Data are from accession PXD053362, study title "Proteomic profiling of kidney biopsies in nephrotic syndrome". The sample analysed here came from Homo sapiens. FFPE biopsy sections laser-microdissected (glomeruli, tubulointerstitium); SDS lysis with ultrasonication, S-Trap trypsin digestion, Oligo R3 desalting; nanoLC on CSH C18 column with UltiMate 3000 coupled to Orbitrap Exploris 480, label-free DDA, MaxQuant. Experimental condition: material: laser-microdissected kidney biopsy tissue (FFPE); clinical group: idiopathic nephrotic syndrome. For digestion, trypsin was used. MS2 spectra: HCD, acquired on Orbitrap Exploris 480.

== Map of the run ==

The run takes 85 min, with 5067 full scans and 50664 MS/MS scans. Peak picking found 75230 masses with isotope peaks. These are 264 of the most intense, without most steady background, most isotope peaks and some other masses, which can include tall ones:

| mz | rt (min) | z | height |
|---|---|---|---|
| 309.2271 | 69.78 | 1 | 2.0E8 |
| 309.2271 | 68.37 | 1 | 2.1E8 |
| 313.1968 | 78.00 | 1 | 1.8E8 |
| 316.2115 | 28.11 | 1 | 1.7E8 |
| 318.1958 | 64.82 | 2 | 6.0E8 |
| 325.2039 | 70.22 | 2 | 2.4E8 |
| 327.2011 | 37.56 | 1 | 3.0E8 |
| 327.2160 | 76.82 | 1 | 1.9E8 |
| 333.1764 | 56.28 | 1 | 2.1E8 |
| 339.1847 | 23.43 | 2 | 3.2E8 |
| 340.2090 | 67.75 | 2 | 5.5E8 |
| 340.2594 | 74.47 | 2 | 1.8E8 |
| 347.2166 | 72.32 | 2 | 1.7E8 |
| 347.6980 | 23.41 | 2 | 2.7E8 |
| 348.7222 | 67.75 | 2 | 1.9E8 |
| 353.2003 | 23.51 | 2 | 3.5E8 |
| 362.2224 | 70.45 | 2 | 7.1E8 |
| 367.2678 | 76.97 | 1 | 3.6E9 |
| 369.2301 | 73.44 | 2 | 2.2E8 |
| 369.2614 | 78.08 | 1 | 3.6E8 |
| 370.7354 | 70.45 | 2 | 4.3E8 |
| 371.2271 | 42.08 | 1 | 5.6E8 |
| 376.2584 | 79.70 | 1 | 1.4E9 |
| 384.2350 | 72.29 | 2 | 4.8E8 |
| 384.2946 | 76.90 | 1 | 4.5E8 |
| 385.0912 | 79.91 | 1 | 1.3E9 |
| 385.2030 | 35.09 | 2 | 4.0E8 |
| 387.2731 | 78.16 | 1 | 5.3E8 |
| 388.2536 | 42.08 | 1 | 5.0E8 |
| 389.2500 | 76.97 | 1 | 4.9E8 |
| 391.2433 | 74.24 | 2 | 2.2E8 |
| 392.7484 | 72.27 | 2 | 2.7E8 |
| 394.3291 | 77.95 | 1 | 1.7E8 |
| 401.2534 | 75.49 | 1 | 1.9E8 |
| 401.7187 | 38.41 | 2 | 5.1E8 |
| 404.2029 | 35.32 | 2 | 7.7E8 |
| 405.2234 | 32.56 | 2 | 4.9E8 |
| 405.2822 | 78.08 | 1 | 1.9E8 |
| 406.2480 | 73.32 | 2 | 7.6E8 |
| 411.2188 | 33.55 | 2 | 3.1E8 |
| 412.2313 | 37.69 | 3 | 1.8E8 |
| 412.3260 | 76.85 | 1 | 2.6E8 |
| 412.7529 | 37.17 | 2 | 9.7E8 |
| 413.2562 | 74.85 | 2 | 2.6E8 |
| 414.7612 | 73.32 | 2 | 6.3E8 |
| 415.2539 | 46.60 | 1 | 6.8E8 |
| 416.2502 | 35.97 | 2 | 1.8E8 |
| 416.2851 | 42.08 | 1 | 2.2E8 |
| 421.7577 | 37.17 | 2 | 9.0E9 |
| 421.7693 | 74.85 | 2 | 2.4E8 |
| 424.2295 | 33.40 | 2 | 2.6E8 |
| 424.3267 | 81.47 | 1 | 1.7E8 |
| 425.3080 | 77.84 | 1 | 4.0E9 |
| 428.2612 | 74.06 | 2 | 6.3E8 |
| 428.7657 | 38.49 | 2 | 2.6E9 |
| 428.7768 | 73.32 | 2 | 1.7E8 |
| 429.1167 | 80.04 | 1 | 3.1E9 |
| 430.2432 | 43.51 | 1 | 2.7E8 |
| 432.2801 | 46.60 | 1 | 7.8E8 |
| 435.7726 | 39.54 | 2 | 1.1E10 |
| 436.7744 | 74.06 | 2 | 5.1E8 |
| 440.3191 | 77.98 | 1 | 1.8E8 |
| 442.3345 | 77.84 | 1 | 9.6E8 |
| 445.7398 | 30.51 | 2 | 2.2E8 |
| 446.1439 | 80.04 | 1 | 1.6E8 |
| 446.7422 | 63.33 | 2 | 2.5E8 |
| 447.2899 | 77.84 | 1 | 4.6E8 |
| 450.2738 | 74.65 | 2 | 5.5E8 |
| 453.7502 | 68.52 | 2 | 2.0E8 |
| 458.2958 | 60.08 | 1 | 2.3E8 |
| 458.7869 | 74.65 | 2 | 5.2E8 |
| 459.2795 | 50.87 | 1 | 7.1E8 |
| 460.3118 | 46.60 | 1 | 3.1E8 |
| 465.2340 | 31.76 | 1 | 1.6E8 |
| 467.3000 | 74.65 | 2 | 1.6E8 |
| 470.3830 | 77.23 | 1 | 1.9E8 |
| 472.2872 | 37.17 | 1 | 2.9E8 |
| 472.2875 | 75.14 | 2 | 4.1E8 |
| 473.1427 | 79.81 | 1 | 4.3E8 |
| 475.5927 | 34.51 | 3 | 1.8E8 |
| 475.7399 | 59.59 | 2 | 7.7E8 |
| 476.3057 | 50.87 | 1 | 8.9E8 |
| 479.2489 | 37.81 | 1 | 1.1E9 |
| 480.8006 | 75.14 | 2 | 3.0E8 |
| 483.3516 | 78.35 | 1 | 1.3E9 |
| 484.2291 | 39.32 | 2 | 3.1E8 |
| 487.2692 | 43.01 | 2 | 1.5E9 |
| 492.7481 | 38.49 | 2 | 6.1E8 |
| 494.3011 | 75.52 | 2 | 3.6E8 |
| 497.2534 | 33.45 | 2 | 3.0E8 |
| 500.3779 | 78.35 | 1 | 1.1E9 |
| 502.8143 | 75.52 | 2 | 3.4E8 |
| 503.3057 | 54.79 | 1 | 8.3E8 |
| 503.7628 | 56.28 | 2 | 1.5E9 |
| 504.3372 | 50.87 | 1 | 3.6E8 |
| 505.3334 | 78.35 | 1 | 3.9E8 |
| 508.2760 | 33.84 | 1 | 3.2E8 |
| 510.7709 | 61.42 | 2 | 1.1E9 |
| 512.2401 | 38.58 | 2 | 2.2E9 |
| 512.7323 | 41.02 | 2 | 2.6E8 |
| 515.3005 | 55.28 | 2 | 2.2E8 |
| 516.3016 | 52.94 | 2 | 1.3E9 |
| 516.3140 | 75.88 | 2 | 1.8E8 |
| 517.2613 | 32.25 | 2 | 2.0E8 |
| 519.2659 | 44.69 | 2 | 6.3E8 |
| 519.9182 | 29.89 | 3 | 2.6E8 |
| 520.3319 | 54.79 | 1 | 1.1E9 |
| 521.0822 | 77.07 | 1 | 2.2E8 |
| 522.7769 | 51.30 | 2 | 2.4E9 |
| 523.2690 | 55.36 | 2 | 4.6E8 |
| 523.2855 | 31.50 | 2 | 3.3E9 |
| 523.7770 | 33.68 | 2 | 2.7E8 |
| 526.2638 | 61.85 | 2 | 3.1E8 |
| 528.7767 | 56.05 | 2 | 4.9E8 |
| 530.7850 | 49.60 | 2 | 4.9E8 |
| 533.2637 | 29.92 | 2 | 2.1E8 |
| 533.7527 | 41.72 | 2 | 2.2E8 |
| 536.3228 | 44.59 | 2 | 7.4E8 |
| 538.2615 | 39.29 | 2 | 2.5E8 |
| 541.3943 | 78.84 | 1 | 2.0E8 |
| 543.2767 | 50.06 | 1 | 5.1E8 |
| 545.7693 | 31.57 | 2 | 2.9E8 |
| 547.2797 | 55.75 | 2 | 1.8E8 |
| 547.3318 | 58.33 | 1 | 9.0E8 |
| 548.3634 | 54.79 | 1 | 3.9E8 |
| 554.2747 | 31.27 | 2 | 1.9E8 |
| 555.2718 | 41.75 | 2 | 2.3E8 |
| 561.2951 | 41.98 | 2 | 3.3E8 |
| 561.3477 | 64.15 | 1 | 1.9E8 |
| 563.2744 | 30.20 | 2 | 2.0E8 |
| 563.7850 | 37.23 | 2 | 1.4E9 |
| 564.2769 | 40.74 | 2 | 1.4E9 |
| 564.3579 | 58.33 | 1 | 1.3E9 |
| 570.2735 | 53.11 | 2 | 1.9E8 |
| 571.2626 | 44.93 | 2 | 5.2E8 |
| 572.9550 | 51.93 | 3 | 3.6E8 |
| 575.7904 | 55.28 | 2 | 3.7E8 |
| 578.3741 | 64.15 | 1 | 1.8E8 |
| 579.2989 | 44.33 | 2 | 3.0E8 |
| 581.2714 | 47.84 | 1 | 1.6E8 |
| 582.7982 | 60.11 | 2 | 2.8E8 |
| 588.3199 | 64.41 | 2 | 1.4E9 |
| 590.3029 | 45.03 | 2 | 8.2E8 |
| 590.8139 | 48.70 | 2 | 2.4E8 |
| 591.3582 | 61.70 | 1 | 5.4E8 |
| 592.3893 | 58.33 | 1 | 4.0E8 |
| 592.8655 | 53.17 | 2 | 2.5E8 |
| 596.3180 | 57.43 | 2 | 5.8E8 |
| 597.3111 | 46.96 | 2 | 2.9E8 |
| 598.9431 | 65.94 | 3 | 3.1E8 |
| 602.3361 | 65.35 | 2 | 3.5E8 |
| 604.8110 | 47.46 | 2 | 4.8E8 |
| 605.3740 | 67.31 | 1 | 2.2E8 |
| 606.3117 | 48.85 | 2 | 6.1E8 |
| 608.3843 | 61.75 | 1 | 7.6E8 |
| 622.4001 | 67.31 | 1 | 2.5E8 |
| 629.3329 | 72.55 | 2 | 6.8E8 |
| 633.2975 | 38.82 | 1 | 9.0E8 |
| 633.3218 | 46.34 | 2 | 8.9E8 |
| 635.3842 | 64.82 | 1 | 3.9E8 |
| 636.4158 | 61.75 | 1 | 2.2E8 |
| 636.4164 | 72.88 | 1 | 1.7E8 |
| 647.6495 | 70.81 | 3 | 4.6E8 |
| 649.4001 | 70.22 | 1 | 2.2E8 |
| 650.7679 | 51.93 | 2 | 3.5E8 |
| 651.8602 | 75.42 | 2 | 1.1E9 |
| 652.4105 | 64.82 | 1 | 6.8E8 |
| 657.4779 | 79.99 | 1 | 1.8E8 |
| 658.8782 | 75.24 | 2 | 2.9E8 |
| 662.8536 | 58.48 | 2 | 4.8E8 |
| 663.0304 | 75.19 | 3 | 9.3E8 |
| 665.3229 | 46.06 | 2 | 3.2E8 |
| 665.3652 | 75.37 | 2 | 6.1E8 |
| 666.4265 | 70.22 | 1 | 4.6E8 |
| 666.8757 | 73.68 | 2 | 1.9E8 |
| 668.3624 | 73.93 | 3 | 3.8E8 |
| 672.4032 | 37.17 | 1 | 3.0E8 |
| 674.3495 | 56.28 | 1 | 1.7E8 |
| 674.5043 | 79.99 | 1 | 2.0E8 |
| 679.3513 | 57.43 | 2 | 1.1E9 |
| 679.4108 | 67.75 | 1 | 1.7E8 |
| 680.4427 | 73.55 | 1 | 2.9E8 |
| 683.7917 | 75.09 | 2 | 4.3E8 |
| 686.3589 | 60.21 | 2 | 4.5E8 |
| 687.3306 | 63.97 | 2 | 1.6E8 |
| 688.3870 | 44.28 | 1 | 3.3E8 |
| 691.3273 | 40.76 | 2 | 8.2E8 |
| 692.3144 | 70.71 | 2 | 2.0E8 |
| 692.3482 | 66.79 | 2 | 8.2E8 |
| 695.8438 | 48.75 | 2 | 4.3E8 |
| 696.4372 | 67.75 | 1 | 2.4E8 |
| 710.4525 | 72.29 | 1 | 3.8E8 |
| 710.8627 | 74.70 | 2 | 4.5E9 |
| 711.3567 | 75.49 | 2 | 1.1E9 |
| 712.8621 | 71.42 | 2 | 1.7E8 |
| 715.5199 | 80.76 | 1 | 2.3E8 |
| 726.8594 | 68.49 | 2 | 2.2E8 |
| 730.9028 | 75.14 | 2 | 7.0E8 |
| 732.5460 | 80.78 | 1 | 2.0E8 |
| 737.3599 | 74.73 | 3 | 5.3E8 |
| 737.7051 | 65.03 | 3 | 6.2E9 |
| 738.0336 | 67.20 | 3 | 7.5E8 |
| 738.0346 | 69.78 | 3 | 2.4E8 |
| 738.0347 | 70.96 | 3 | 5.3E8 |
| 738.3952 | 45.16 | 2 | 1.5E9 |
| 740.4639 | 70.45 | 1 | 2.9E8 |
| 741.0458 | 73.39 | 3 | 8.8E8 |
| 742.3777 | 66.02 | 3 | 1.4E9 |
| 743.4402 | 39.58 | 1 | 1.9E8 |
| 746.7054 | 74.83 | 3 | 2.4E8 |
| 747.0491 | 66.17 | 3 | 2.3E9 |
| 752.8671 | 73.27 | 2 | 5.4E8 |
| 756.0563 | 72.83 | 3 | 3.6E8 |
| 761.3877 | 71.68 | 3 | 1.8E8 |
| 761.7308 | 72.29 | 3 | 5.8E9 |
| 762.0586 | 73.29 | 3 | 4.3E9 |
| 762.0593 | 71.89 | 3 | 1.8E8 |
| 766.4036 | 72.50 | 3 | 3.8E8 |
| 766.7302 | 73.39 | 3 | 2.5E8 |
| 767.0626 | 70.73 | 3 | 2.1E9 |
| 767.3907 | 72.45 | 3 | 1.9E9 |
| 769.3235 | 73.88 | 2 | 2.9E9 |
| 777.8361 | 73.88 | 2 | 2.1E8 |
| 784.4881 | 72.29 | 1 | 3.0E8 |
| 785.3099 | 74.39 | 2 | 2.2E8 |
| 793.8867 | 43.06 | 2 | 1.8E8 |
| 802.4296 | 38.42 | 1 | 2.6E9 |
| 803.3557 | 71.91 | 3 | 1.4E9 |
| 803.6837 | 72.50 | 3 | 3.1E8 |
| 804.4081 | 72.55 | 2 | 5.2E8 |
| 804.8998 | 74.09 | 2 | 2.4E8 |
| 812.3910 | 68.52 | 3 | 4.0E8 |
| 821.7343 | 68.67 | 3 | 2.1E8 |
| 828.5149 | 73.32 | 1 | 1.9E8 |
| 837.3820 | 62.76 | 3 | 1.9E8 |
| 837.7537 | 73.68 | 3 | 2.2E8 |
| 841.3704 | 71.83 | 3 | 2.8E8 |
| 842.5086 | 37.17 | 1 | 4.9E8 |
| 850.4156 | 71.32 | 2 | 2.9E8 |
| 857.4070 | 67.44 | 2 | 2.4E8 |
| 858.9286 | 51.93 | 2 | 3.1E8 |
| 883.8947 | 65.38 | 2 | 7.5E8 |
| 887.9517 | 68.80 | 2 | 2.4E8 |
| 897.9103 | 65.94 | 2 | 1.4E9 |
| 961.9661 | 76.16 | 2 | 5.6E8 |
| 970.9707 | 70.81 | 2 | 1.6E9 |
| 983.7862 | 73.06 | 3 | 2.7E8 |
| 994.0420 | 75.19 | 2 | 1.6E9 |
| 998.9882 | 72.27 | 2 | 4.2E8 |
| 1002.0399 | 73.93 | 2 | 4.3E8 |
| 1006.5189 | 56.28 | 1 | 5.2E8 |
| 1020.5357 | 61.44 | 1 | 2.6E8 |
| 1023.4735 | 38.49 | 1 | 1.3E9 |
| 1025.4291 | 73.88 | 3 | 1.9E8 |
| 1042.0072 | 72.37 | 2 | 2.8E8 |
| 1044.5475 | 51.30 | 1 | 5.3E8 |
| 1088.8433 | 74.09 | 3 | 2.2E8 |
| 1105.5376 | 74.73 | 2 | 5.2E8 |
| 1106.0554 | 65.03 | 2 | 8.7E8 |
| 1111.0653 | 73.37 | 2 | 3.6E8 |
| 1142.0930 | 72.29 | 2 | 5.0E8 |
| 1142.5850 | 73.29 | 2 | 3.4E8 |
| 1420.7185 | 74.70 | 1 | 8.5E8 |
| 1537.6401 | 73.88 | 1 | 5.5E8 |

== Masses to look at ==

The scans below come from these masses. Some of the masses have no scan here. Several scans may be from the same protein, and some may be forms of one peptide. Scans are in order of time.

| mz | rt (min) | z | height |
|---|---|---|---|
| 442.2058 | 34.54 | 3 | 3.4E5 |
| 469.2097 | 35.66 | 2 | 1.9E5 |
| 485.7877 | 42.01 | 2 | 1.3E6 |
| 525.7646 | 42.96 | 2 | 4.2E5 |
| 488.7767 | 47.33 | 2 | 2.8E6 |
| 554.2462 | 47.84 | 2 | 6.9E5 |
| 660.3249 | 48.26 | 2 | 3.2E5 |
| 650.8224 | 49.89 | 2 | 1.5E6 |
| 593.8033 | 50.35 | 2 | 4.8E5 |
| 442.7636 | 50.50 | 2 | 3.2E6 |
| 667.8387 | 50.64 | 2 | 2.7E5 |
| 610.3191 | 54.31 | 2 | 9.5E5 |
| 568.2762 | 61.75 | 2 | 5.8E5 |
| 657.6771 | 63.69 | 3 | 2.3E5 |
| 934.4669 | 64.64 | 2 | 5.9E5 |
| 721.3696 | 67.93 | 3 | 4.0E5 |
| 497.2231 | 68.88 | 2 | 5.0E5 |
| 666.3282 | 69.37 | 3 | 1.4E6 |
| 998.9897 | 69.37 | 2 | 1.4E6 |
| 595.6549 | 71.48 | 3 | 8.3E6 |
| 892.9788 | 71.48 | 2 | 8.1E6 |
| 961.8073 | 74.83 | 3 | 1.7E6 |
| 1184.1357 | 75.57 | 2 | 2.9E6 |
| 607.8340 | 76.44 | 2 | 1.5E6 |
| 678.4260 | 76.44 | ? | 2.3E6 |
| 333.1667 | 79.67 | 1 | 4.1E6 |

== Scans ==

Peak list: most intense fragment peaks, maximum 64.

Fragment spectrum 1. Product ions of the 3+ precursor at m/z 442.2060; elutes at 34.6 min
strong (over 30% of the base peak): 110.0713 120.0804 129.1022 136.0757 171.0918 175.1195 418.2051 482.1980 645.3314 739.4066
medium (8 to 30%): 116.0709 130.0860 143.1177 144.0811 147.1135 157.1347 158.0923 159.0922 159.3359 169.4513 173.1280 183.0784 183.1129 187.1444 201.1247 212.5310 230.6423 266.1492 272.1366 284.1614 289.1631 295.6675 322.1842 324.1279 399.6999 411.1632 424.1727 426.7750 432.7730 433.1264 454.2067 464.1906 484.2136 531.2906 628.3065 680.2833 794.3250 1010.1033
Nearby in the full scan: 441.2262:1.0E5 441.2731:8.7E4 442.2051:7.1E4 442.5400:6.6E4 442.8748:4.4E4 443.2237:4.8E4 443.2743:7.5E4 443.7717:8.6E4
Best match: HGEST[Dehydrated]WNLENR [good, 85%]
Assignments:
ion	m/z
y(1)	175.1195
y(2)	289.1631
y(3)	418.2051
y(4)	531.2906
y(4)(2+)	266.1492
y(5)	645.3314
b(3)	324.1279
b(4)	411.1632
b(6)	680.2833
b(7)	794.3250
b(8)(2+)	454.2067
y(1)-17	158.0923
y(2)-17	272.1366
y(5)-17	628.3065
H immonium	110.0713
W immonium	159.0922

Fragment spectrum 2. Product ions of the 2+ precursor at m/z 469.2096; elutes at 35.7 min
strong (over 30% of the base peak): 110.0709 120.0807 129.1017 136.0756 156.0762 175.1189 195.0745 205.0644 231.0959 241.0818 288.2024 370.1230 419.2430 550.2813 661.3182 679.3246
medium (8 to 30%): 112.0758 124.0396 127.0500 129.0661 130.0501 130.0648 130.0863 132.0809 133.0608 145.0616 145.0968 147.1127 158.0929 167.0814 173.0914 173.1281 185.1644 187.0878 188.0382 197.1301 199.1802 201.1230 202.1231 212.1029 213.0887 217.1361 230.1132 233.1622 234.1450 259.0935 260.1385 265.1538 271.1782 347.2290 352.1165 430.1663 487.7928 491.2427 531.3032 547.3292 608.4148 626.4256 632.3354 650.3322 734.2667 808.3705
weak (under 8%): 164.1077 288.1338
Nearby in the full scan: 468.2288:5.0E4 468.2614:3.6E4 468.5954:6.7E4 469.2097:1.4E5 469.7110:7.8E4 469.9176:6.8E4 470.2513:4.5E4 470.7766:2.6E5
Best match: EEEMMIR [firm, 99%]
Assignments:
ion	m/z
y(1)	175.1189
y(2)	288.2024
y(3)	419.2430
y(4)	550.2813
y(5)	679.3246
y(6)	808.3705
b(2)	259.0935
y(1)-17	158.0929
y(2)-17	271.1782
y(5)-18	661.3182
b(2)-18	241.0818
b(3)-18	370.1230
a(2)	231.0959

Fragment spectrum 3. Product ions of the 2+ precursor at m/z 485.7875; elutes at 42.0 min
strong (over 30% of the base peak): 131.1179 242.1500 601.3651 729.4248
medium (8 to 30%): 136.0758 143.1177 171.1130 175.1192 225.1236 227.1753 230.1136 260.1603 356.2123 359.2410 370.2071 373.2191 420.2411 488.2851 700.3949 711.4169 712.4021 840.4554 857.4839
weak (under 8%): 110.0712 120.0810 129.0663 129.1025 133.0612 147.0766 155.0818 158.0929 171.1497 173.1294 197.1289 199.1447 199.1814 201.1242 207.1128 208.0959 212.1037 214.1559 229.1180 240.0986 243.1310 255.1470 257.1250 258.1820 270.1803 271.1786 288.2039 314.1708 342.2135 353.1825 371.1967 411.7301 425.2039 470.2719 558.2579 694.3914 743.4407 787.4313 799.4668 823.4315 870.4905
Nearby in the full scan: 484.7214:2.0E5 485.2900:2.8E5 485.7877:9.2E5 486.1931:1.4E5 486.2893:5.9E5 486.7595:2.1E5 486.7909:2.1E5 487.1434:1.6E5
Best match: LQQLEALR [firm, 99%]
Assignments:
ion	m/z
y(1)	175.1192
y(2)	288.2039
y(3)	359.2410
y(4)	488.2851
y(5)	601.3651
y(6)	729.4248
y(7)	857.4839
b(2)	242.1500
b(3)	370.2071
y(1)-17	158.0929
y(2)-17	271.1786
y(4)-18	470.2719
y(6)-18	711.4169
y(6)-17	712.4021
y(6)-18(2+)	356.2123
y(7)-17	840.4554
y(7)-18(2+)	420.2411
b(2)-17	225.1236
b(3)-17	353.1825
a(2)	214.1559
a(3)	342.2135
QQ internal	257.1250
LEA internal	314.1708

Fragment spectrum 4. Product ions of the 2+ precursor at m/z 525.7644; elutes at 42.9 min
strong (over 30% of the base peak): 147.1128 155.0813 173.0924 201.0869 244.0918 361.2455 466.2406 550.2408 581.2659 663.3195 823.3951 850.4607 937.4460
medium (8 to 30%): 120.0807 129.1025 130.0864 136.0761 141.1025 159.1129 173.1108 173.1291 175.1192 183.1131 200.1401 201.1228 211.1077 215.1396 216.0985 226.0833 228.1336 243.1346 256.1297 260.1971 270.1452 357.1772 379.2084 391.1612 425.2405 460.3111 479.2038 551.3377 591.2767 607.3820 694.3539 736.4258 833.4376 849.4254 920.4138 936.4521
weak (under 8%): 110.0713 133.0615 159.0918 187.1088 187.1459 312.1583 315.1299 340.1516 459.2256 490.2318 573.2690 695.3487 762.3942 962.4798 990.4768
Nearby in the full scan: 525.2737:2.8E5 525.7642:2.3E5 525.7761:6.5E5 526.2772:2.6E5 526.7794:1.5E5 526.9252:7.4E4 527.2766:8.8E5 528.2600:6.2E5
Best match: INELDSGFR [firm, 99%]
Assignments:
ion	m/z
y(1)	175.1192
y(3)	379.2084
y(4)	466.2406
y(5)	581.2659
y(6)	694.3539
y(7)	823.3951
y(8)	937.4460
b(2)	228.1336
b(3)	357.1772
y(8)-17	920.4138
b(2)-17	211.1077
b(3)-17	340.1516
a(2)	200.1401
F immonium	120.0807

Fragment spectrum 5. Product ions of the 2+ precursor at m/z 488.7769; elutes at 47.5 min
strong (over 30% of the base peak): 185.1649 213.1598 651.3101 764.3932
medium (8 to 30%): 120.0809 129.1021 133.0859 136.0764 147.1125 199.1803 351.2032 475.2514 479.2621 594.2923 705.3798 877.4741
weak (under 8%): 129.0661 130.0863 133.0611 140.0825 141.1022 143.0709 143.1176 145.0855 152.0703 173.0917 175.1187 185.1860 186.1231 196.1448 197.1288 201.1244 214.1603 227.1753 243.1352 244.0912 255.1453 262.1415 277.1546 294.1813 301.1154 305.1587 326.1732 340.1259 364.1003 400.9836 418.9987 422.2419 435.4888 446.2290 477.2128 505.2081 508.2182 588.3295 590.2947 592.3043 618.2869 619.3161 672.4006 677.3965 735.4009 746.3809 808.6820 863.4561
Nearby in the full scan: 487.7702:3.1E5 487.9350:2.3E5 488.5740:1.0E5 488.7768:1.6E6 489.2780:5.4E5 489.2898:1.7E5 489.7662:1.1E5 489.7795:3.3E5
Best match: VLIGDGAGFK [firm, 99%]
Assignments:
ion	m/z
y(1)	147.1125
y(2)	294.1813
y(3)	351.2032
y(4)	422.2419
y(5)	479.2621
y(6)	594.2923
y(7)	651.3101
y(8)	764.3932
y(9)	877.4741
b(2)	213.1598
y(1)-18	129.1021
y(1)-17	130.0863
y(2)-17	277.1546
y(8)-18	746.3809
a(2)	185.1649
GA internal	129.0661
LI-28 internal	199.1803
LI internal	227.1753
DGA internal	244.0912
GDGA internal	301.1154
F immonium	120.0809

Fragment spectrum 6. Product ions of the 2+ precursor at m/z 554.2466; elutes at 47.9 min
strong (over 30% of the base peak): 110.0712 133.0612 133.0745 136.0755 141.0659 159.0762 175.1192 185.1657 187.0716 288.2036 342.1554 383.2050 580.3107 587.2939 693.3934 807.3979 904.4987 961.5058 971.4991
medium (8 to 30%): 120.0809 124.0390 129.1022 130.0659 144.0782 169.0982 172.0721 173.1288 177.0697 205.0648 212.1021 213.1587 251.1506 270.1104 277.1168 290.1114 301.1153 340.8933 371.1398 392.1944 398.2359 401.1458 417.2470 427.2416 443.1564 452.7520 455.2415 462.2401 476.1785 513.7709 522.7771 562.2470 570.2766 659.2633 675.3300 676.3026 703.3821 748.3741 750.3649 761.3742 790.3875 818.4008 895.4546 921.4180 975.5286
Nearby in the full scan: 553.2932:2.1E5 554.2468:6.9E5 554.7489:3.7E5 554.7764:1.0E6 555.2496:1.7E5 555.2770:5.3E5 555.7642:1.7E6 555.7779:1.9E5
Best match: GENGYGFHLN [firm, 99%]
Assignments:
ion	m/z
y(1)	133.0612
y(3)	383.2050
y(5)	587.2939
y(6)	750.3649
y(8)	921.4180
b(2)	187.0716
b(3)	301.1153
a(2)	159.0762
GFH internal	342.1554
GFHL internal	455.2415
H immonium	110.0712
F immonium	120.0809
Y immonium	136.0755

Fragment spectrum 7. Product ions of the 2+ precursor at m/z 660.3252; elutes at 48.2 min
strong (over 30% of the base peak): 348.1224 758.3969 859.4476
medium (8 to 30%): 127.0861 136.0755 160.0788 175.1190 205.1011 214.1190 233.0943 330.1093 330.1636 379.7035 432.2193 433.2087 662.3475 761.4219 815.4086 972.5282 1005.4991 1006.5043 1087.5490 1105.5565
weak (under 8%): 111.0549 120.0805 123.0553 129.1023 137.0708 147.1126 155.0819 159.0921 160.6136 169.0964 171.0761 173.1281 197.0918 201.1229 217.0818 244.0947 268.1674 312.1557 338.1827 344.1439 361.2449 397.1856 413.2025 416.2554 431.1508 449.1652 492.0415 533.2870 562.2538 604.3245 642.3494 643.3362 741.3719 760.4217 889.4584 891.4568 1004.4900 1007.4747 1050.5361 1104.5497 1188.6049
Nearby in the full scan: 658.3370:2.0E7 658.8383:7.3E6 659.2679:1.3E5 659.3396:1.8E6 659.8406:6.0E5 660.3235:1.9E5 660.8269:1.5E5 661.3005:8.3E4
Best match: MTDITPQGVAMR [firm, 99%]
Assignments:
ion	m/z
y(1)	175.1190
y(5)	533.2870
y(7)	758.3969
y(7)(2+)	379.7035
y(8)	859.4476
y(9)	972.5282
y(10)	1087.5490
y(11)	1188.6049
b(2)	233.0943
b(3)	348.1224
b(5)	562.2538
y(7)-17	741.3719
b(3)-18	330.1093
a(2)	205.1011
TD internal	217.0818
TDI-18 internal	312.1557
TDI internal	330.1636

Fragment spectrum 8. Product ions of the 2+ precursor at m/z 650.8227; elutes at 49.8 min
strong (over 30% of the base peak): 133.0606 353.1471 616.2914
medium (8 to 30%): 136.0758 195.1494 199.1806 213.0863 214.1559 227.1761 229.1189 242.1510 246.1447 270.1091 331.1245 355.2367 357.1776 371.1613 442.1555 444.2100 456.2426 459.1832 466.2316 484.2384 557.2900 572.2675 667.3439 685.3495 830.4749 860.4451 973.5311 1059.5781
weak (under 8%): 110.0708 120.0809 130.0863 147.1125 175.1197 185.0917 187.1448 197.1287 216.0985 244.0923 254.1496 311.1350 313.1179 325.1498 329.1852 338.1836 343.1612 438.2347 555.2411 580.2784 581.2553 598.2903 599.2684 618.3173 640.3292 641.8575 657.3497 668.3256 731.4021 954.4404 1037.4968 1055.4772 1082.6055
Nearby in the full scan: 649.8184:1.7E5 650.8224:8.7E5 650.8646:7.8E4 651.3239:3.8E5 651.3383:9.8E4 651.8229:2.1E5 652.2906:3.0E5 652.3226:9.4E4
Best match: LLQDSGAPDGTLN [firm, 99%]
Assignments:
ion	m/z
y(1)	133.0606
y(2)	246.1447
y(6)	616.2914
b(2)	227.1761
b(3)	355.2367
b(5)	557.2900
b(7)	685.3495
b(10)	954.4404
y(2)-17	229.1189
y(3)-18	329.1852
y(6)-18	598.2903
y(6)-17	599.2684
b(7)-18	667.3439
b(7)-17	668.3256
b(11)-18	1037.4968
a(2)	199.1806
PD-28 internal	185.0917
PD internal	213.0863
LQ-28 internal	214.1559
SGA internal	216.0985
LQ internal	242.1510
QD internal	244.0923
PDG internal	270.1091
QDS internal	331.1245
LQD internal	357.1776
LQDS internal	444.2100
PDGTL internal	484.2384

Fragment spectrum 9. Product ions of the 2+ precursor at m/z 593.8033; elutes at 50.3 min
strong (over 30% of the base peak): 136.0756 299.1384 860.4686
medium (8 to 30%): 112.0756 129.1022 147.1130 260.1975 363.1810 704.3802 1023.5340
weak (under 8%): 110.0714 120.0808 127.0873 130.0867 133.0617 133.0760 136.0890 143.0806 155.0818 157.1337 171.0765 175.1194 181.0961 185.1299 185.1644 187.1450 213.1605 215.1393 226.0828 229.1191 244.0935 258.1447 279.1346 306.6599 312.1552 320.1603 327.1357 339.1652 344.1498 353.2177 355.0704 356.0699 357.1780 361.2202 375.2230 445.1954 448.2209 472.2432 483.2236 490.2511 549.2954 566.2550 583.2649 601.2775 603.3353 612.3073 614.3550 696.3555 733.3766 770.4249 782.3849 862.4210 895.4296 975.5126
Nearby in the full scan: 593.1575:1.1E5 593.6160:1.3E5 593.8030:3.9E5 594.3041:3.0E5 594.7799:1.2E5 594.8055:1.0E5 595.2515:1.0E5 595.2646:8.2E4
Best match: YYK[Formyl]TIDDLK [good, 90%]
Assignments:
ion	m/z
y(1)	147.1130
y(2)	260.1975
y(3)	375.2230
y(4)	490.2511
y(5)	603.3353
y(6)	704.3802
y(7)	860.4686
y(8)	1023.5340
b(2)	327.1357
b(3)	483.2236
y(1)-18	129.1022
y(1)-17	130.0867
y(4)-18	472.2432
b(4)-18	566.2550
a(2)	299.1384
TI-28 internal	187.1450
TI internal	215.1393
ID internal	229.1191
K[Formyl]T internal	258.1447
YK[Formyl] internal	320.1603
TIDD internal	445.1954
Y immonium	136.0756

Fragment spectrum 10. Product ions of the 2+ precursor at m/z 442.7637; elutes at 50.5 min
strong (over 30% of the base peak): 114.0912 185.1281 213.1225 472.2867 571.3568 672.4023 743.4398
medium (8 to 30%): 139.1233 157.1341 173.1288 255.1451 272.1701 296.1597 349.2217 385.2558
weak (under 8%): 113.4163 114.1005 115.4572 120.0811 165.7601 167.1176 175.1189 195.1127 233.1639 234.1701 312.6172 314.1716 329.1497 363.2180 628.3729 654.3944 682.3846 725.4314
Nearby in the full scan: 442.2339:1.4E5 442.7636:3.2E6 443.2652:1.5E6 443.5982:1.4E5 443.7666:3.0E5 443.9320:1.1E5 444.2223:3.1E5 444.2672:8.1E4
Best match: LAEVSPLR [good, 95%]; or LAEVSLPR [speculative, 5%]
The order of two neighbouring residues is in doubt.
Assignments for the first candidate:
ion	m/z
y(1)	175.1189
y(3)	385.2558
y(4)	472.2867
y(5)	571.3568
b(2)	185.1281
b(3)	314.1716
y(6)-18	682.3846
b(2)-18	167.1176
b(3)-18	296.1597
a(2)	157.1341

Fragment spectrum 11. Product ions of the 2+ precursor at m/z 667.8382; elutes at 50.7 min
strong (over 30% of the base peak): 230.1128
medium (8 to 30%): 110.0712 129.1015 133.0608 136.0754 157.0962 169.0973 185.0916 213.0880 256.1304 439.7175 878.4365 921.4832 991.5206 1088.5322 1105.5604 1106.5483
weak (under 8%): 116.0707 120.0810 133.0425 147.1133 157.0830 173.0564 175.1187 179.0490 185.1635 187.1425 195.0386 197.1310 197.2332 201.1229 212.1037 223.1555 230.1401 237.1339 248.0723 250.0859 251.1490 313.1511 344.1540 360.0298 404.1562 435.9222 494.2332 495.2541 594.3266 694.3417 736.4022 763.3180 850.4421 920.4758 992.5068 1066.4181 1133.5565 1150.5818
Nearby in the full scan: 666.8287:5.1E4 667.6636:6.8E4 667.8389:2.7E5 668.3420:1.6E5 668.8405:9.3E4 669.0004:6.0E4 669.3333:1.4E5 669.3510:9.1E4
Best match: SPAGSIVHELNPN [firm, 99%]
Assignments:
ion	m/z
y(1)	133.0608
y(2)	230.1128
y(3)	344.1540
y(11)	1150.5818
b(2)	185.0916
b(3)	256.1304
b(4)	313.1511
b(9)	878.4365
b(9)(2+)	439.7175
b(10)	991.5206
b(11)	1105.5604
y(2)-18	212.1037
y(2)-17	213.0880
y(11)-17	1133.5565
b(6)-18	495.2541
b(7)-18	594.3266
b(11)-17	1088.5322
a(2)	157.0962
a(9)	850.4421
PA internal	169.0973
SI internal	201.1229
VH internal	237.1339
HELN internal	494.2332
H immonium	110.0712

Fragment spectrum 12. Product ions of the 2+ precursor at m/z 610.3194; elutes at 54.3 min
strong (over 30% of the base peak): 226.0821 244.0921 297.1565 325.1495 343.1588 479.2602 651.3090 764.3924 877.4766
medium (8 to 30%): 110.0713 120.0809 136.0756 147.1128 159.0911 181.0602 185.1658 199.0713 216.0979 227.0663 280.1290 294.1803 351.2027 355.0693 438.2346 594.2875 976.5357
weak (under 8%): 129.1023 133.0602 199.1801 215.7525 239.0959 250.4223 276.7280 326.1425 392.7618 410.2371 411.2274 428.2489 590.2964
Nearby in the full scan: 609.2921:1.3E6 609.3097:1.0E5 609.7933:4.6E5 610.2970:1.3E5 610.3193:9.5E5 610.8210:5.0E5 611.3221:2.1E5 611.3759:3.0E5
Against scan 5, the neutral mass is about 243.08 Da heavier. Recurring here: that scan's y(1), y(2), y(3), y(5), y(6), y(7), y(8) and y(9).
Best match: ENVLIGDGAGFK [firm, 99%]
Assignments:
ion	m/z
y(1)	147.1128
y(2)	294.1803
y(3)	351.2027
y(5)	479.2602
y(6)	594.2875
y(7)	651.3090
y(8)	764.3924
y(9)	877.4766
y(10)	976.5357
b(2)	244.0921
b(3)	343.1588
y(1)-18	129.1023
b(2)-18	226.0821
b(2)-17	227.0663
b(3)-18	325.1495
b(4)-18	438.2346
a(2)	216.0979
F immonium	120.0809

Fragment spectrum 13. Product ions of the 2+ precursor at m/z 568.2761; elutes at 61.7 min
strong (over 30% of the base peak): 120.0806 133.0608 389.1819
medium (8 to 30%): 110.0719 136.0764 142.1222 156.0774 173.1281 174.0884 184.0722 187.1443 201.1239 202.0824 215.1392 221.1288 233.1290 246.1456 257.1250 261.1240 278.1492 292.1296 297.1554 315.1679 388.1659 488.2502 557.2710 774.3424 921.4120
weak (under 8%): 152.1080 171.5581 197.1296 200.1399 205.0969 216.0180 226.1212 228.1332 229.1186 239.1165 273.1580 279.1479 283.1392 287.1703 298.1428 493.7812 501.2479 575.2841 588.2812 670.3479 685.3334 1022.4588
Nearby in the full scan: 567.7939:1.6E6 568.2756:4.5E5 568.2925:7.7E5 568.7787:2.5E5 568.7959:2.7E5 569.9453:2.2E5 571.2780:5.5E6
Best match: LTFGESLMTH [firm, 99%]
Assignments:
ion	m/z
y(1)	156.0774
y(2)	257.1250
y(3)	388.1659
y(4)	501.2479
y(5)	588.2812
y(7)	774.3424
y(8)	921.4120
y(9)	1022.4588
b(2)	215.1392
y(2)-18	239.1165
b(2)-18	197.1296
a(2)	187.1443
H immonium	110.0719
F immonium	120.0806

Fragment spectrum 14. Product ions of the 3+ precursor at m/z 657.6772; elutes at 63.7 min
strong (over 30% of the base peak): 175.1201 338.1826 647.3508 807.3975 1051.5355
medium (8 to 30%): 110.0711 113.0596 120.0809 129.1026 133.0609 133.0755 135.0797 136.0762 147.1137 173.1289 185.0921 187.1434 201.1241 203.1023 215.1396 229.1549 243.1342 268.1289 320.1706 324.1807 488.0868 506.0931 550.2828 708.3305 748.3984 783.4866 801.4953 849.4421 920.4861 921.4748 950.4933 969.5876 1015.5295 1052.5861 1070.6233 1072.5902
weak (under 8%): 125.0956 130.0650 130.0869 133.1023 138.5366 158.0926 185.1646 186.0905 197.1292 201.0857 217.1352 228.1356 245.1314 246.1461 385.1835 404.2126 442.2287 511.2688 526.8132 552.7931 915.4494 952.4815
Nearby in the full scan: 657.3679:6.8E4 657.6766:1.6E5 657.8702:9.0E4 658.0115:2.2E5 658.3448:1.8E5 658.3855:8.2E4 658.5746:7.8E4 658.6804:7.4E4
Best match: SIHPDTGVITTTTPFLDR [firm, 99%]
Assignments:
ion	m/z
y(1)	175.1201
y(5)	647.3508
y(5)(2+)	324.1807
y(6)	748.3984
y(7)	849.4421
y(8)	950.4933
y(9)	1051.5355
b(2)	201.1241
b(3)	338.1826
b(7)	708.3305
b(8)	807.3975
b(9)	920.4861
b(10)(2+)	511.2688
y(1)-17	158.0926
b(3)-18	320.1706
b(11)-18(2+)	552.7931
a(2)	173.1289
TT-18 internal	185.0921
IT-28 internal	187.1434
IT-18 internal	197.1292
TT internal	203.1023
IT internal	215.1396
H immonium	110.0711
F immonium	120.0809

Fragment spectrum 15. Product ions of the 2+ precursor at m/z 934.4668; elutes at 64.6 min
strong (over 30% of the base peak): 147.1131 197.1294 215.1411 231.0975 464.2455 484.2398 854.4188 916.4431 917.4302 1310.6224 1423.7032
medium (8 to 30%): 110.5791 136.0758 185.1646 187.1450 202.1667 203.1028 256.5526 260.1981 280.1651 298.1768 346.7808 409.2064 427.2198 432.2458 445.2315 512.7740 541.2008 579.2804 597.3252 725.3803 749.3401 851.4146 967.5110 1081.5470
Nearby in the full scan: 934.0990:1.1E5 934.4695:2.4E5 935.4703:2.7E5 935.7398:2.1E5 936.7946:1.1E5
Best match: LTTEIDNNIEQISSYK [firm, 99%]
Assignments:
ion	m/z
y(1)	147.1131
y(4)	484.2398
y(5)	597.3252
y(6)	725.3803
y(7)	854.4188
y(8)	967.5110
y(9)	1081.5470
y(11)	1310.6224
y(12)	1423.7032
b(2)	215.1411
b(4)	445.2315
b(2)-18	197.1294
b(3)-18	298.1768
b(4)-18	427.2198
a(2)	187.1450
TT internal	203.1028
TE internal	231.0975
Y immonium	136.0758

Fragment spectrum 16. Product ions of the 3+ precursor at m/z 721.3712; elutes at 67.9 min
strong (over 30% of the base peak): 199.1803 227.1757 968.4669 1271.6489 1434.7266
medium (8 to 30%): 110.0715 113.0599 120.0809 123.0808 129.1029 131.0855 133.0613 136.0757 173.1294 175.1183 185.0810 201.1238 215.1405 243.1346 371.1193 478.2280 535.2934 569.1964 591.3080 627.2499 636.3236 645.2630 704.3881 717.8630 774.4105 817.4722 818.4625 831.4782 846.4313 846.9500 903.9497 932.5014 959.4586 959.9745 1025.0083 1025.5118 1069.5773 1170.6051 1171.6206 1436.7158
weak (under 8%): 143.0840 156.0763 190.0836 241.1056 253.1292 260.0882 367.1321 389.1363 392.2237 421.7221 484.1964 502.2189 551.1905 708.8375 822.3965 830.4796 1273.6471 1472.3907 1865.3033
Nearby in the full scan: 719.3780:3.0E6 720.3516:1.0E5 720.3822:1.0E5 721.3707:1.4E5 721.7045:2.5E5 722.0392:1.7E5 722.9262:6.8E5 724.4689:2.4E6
Best match: ILEDGSIYTTHDLILSSER [firm, 99%]
Assignments:
ion	m/z
y(1)	175.1183
y(4)	478.2280
y(5)	591.3080
y(6)	704.3881
y(7)	817.4722
y(8)	932.5014
y(9)	1069.5773
y(9)(2+)	535.2934
y(10)	1170.6051
y(11)	1271.6489
y(11)(2+)	636.3236
y(12)	1434.7266
y(12)(2+)	717.8630
y(13)(2+)	774.4105
y(15)(2+)	846.4313
y(16)(2+)	903.9497
y(17)(2+)	968.4669
y(18)(2+)	1025.0083
b(2)	227.1757
y(17)-18(2+)	959.4586
a(2)	199.1803
SI-28 internal	173.1294
SI internal	201.1238
LE-28 internal	215.1405
LE internal	243.1346
DGS internal	260.0882
H immonium	110.0715
Y immonium	136.0757

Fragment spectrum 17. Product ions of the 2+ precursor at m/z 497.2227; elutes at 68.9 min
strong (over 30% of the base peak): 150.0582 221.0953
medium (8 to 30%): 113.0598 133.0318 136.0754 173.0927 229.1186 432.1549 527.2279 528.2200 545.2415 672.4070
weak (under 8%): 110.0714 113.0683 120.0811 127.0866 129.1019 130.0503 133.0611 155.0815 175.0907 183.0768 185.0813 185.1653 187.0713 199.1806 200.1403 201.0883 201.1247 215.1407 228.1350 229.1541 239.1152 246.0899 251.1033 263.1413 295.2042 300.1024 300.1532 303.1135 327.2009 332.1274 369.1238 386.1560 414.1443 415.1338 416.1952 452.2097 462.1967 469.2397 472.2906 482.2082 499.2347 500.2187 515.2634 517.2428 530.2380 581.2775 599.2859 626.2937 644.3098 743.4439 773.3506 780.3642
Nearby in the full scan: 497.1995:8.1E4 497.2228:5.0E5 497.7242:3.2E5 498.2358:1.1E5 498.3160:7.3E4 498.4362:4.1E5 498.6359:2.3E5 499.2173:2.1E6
Best match: EGMNIVEAM [firm, 99%]
Assignments:
ion	m/z
y(1)	150.0582
y(2)	221.0953
b(2)	187.0713
b(4)	432.1549
b(5)	545.2415
b(6)	644.3098
b(7)	773.3506
y(3)-18	332.1274
b(3)-18	300.1024
b(4)-18	414.1443
b(5)-18	527.2279
b(6)-18	626.2937
a(5)	517.2428
EA-28 internal	173.0927
EA-18 internal	183.0768
NI-28 internal	200.1403
EA internal	201.0883
VE-28 internal	201.1247
NI internal	228.1350
VE internal	229.1186
MN internal	246.0899
VEA internal	300.1532
GMN internal	303.1135
NIV internal	327.2009
GMNI internal	416.1952

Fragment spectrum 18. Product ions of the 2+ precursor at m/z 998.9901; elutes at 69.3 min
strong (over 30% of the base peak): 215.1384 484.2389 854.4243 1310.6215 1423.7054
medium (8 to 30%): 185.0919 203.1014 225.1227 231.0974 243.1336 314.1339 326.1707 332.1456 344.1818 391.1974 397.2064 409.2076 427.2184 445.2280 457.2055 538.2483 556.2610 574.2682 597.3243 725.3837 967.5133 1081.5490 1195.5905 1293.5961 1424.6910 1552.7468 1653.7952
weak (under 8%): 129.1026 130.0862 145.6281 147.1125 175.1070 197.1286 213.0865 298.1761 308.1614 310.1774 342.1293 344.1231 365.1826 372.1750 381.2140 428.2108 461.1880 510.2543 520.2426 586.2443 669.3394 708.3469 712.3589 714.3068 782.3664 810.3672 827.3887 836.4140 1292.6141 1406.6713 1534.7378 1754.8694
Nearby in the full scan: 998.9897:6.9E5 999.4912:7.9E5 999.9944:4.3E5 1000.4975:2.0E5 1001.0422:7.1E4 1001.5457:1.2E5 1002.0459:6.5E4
Relative to scan 15, this peptide measures about 129.05 Da heavier. The peaks in common include scan 15's y(4), y(5), y(6), y(7), y(8), y(9), y(11) and y(12). Shifted by that mass: that scan's b(2) to 344.1818 (b(3) here), b(4) to 574.2682 (b(5) here).
Best match: ELTTEIDNNIEQISSYK [firm, 99%]
Assignments:
ion	m/z
y(1)	147.1125
y(2)	310.1774
y(3)	397.2064
y(4)	484.2389
y(5)	597.3243
y(6)	725.3837
y(7)	854.4243
y(8)	967.5133
y(9)	1081.5490
y(10)	1195.5905
y(11)	1310.6215
y(12)	1423.7054
y(12)(2+)	712.3589
y(13)	1552.7468
y(14)	1653.7952
b(2)	243.1336
b(3)	344.1818
b(4)	445.2280
b(5)	574.2682
y(1)-18	129.1026
y(1)-17	130.0862
y(6)-17	708.3469
y(7)-18	836.4140
y(11)-18	1292.6141
y(11)-17	1293.5961
y(12)-17	1406.6713
y(13)-18	1534.7378
b(2)-18	225.1227
b(3)-18	326.1707
b(4)-18	427.2184
b(5)-18	556.2610
b(6)-18	669.3394
a(2)	215.1384
TT-28 internal	175.1070
TT-18 internal	185.0919
TT internal	203.1014
TE-18 internal	213.0865
TE internal	231.0974
TTE-18 internal	314.1339
TTE internal	332.1456
IDNN internal	457.2055

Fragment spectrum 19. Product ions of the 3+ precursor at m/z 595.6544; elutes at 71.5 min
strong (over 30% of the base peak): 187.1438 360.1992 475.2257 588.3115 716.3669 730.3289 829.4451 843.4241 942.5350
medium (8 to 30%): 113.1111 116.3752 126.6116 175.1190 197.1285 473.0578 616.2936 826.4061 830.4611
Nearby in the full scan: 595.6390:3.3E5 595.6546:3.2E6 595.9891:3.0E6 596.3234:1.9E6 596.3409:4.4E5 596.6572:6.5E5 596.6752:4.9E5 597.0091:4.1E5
Best match: LTTDNANILLQIDNAR [firm, 99%]
Assignments:
ion	m/z
y(1)	175.1190
y(3)	360.1992
y(4)	475.2257
y(5)	588.3115
y(6)	716.3669
y(7)	829.4451
y(8)	942.5350
b(6)	616.2936
b(7)	730.3289
b(8)	843.4241
b(2)-18	197.1285
a(2)	187.1438

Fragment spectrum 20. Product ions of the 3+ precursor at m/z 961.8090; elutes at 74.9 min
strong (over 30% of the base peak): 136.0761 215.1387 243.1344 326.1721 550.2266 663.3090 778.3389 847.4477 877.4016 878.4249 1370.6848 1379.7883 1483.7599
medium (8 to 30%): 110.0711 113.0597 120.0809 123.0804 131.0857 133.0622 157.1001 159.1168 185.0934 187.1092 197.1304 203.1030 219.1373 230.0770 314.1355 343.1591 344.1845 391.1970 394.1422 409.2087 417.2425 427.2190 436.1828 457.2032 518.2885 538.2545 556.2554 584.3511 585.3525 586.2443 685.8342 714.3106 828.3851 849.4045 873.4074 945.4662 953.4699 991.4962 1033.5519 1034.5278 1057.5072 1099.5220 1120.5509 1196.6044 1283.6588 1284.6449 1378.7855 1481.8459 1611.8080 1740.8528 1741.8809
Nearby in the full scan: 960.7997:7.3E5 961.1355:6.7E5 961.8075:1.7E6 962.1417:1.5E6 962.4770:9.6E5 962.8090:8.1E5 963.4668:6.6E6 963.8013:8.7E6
Compared with scan 18, this peptide measures about 886.44 Da heavier. Shared peaks include that scan's b(2) and b(3). Shifted by that mass: scan 18's y(1) to 1033.5519 (y(8) here), y(2) to 1196.6044 (y(9) here), y(3) to 1283.6588 (y(10) here), y(4) to 1370.6848 (y(11) here), y(5) to 1483.7599 (y(12) here).
Best match: ELTTEIDNNIEQISSYK[Carboxymethyl]SEITELR [fair, 75%]
Assignments:
ion	m/z
y(3)	417.2425
y(4)	518.2885
y(7)	847.4477
y(8)	1033.5519
y(9)	1196.6044
y(10)	1283.6588
y(11)	1370.6848
y(11)(2+)	685.8342
y(12)	1483.7599
y(13)	1611.8080
y(14)	1740.8528
b(2)	243.1344
b(3)	344.1845
b(3)-18	326.1721
b(4)-18	427.2190
b(5)-18	556.2554
a(2)	215.1387
IDN internal	343.1591
IDNN internal	457.2032
Y immonium	136.0761

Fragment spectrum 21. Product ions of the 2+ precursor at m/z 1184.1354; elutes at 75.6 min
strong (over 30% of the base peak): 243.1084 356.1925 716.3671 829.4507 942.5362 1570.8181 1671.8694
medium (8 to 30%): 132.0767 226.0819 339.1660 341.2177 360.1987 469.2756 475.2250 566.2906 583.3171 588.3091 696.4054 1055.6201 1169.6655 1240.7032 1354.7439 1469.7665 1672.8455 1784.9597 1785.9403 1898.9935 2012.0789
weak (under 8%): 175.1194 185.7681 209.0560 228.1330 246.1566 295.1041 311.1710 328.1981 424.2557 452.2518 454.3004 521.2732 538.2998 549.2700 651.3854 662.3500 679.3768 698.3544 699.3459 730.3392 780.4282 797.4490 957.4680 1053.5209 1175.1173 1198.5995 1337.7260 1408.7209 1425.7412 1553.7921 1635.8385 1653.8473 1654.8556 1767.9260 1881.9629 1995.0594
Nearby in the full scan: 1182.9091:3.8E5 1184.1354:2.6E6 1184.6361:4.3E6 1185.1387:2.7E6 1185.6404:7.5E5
Against scan 19, this peptide measures about 582.31 Da heavier. Recurring here: that scan's y(1), y(3), y(4), y(5), y(6), y(7) and y(8). Moved by the same mass: scan 19's b(6) to 1198.5995 (b(11) here), b(8) to 1425.7412 (b(13) here).
Best match: NQILNLTTDNANILLQIDNAR [firm, 99%]
Assignments:
ion	m/z
y(1)	175.1194
y(2)	246.1566
y(3)	360.1987
y(4)	475.2250
y(5)	588.3091
y(6)	716.3671
y(7)	829.4507
y(8)	942.5362
y(9)	1055.6201
y(10)	1169.6655
y(11)	1240.7032
y(12)	1354.7439
y(13)	1469.7665
y(14)	1570.8181
y(15)	1671.8694
y(16)	1784.9597
y(17)	1898.9935
y(18)	2012.0789
b(2)	243.1084
b(3)	356.1925
b(4)	469.2756
b(5)	583.3171
b(6)	696.4054
b(7)	797.4490
b(11)	1198.5995
b(13)	1425.7412
y(6)-18	698.3544
y(6)-17	699.3459
y(12)-17	1337.7260
y(14)-17	1553.7921
y(15)-18	1653.8473
y(15)-17	1654.8556
y(16)-17	1767.9260
y(17)-17	1881.9629
y(18)-17	1995.0594
b(2)-17	226.0819
b(3)-17	339.1660
b(4)-17	452.2518
b(5)-17	566.2906
b(6)-17	679.3768
b(7)-17	780.4282
b(13)-17	1408.7209
a(3)	328.1981
prec-18(2+)	1175.1173
LN internal	228.1330
ILN internal	341.2177
ILNL internal	454.3004

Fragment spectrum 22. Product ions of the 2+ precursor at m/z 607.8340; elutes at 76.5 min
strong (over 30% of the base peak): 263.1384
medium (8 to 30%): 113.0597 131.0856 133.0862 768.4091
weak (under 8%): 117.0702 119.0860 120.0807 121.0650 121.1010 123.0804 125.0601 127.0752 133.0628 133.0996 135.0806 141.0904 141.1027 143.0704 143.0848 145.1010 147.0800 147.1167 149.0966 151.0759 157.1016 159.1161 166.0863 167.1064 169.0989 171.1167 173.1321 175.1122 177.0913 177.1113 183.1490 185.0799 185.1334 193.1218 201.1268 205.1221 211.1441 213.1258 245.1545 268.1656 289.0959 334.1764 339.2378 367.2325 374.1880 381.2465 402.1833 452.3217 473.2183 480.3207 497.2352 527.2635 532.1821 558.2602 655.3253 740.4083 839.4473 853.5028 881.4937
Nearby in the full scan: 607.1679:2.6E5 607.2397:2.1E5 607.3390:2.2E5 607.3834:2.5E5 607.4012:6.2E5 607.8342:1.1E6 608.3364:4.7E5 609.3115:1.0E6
Best match: LPLGVC[Carbamidomethyl]AGIAPF [firm, 99%]
Assignments:
ion	m/z
y(1)	166.0863
y(2)	263.1384
y(3)	334.1764
b(2)	211.1441
b(4)	381.2465
b(5)	480.3207
b(8)	768.4091
b(9)	881.4937
a(2)	183.1490
a(5)	452.3217
a(8)	740.4083
a(9)	853.5028
AP-28 internal	141.1027
AP internal	169.0989
PLG internal	268.1656
C[Carbamidomethyl]AG internal	289.0959
PLGV internal	367.2325
C[Carbamidomethyl]AGI internal	402.1833
PLGVC[Carbamidomethyl] internal	527.2635
F immonium	120.0807

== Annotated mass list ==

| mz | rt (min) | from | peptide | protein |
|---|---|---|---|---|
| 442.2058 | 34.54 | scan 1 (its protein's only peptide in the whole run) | HGEST[Dehydrated]WNLENR | PGAM4 (rests on one peptide) |
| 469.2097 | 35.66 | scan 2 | EEEMMIR | SFPQ |
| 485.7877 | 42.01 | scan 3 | LQQLEALR | ALDH3A2 |
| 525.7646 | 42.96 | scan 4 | INELDSGFR | TSN |
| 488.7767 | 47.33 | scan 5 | VLIGDGAGFK | ACADM |
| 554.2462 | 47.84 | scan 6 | GENGYGFHLN | PDZK1 (or a close relative) |
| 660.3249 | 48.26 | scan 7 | MTDITPQGVAMR | PDZK1 (or a close relative) |
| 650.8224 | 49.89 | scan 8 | LLQDSGAPDGTLN | ALDH6A1 |
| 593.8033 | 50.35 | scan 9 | YYK[Formyl]TIDDLK | KRT10 (or a close relative), a contaminant |
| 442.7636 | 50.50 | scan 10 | LAEVSPLR | TADA2B |
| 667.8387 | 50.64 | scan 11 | SPAGSIVHELNPN | NARS1 |
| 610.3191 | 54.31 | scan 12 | ENVLIGDGAGFK | ACADM |
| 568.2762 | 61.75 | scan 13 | LTFGESLMTH | BLMH |
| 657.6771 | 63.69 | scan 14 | SIHPDTGVITTTTPFLDR | DSC1, a contaminant |
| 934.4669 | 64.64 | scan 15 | LTTEIDNNIEQISSYK | KRT10 (or a close relative), a contaminant |
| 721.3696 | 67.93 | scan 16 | ILEDGSIYTTHDLILSSER | DSC1, a contaminant |
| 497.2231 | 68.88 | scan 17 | EGMNIVEAM | PPIA |
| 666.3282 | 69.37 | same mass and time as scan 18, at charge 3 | ELTTEIDNNIEQISSYK | KRT10 (or a close relative), a contaminant |
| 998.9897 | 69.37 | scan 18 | ELTTEIDNNIEQISSYK | KRT10 (or a close relative), a contaminant |
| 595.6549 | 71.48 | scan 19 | LTTDNANILLQIDNAR | KRT10 (or a close relative), a contaminant |
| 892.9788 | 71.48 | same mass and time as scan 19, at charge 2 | LTTDNANILLQIDNAR | KRT10 (or a close relative), a contaminant |
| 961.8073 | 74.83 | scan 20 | ELTTEIDNNIEQISSYK[Carboxymethyl]SEITELR (uncertain) | KRT10 (or a close relative), a contaminant, if the peptide is right |
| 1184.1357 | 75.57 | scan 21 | NQILNLTTDNANILLQIDNAR | KRT10 (or a close relative), a contaminant |
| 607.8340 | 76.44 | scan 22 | LPLGVC[Carbamidomethyl]AGIAPF | ALDH6A1 |
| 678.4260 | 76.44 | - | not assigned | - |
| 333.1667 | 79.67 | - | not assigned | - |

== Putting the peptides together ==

- Scans 5 and 12: 2 peptides of Medium-chain specific acyl-CoA dehydrogenase, mitochondrial (ACADM, P11310). These scans cover residues 260-271 of its 421 residues.
- Scans 6 and 7: 2 peptides of Na(+)/H(+) exchange regulatory cofactor NHE-RF3 (PDZK1, Q5T2W1). These scans cover residues 160-171 and 384-393 of its 519 residues. Each could also come from a close relative.
- Scans 8 and 22: 2 peptides of Methylmalonate-semialdehyde/malonate-semialdehyde dehydrogenase [acylating], mitochondrial (ALDH6A1, Q02252). These scans cover residues 174-185 and 224-236 of its 535 residues.
- Scans 9, 15, 18, 19 and 21: 5 peptides of Keratin, type I cytoskeletal 10 (KRT10, P13645), a common contaminant. These scans cover residues 199-228 and 346-362 of its 584 residues. Scan 20 may belong here too.
- Scans 14 and 16: 2 peptides of Desmocollin-1 (DSC1, Q08554), a common contaminant. These scans cover residues 71-89 and 295-312 of its 894 residues.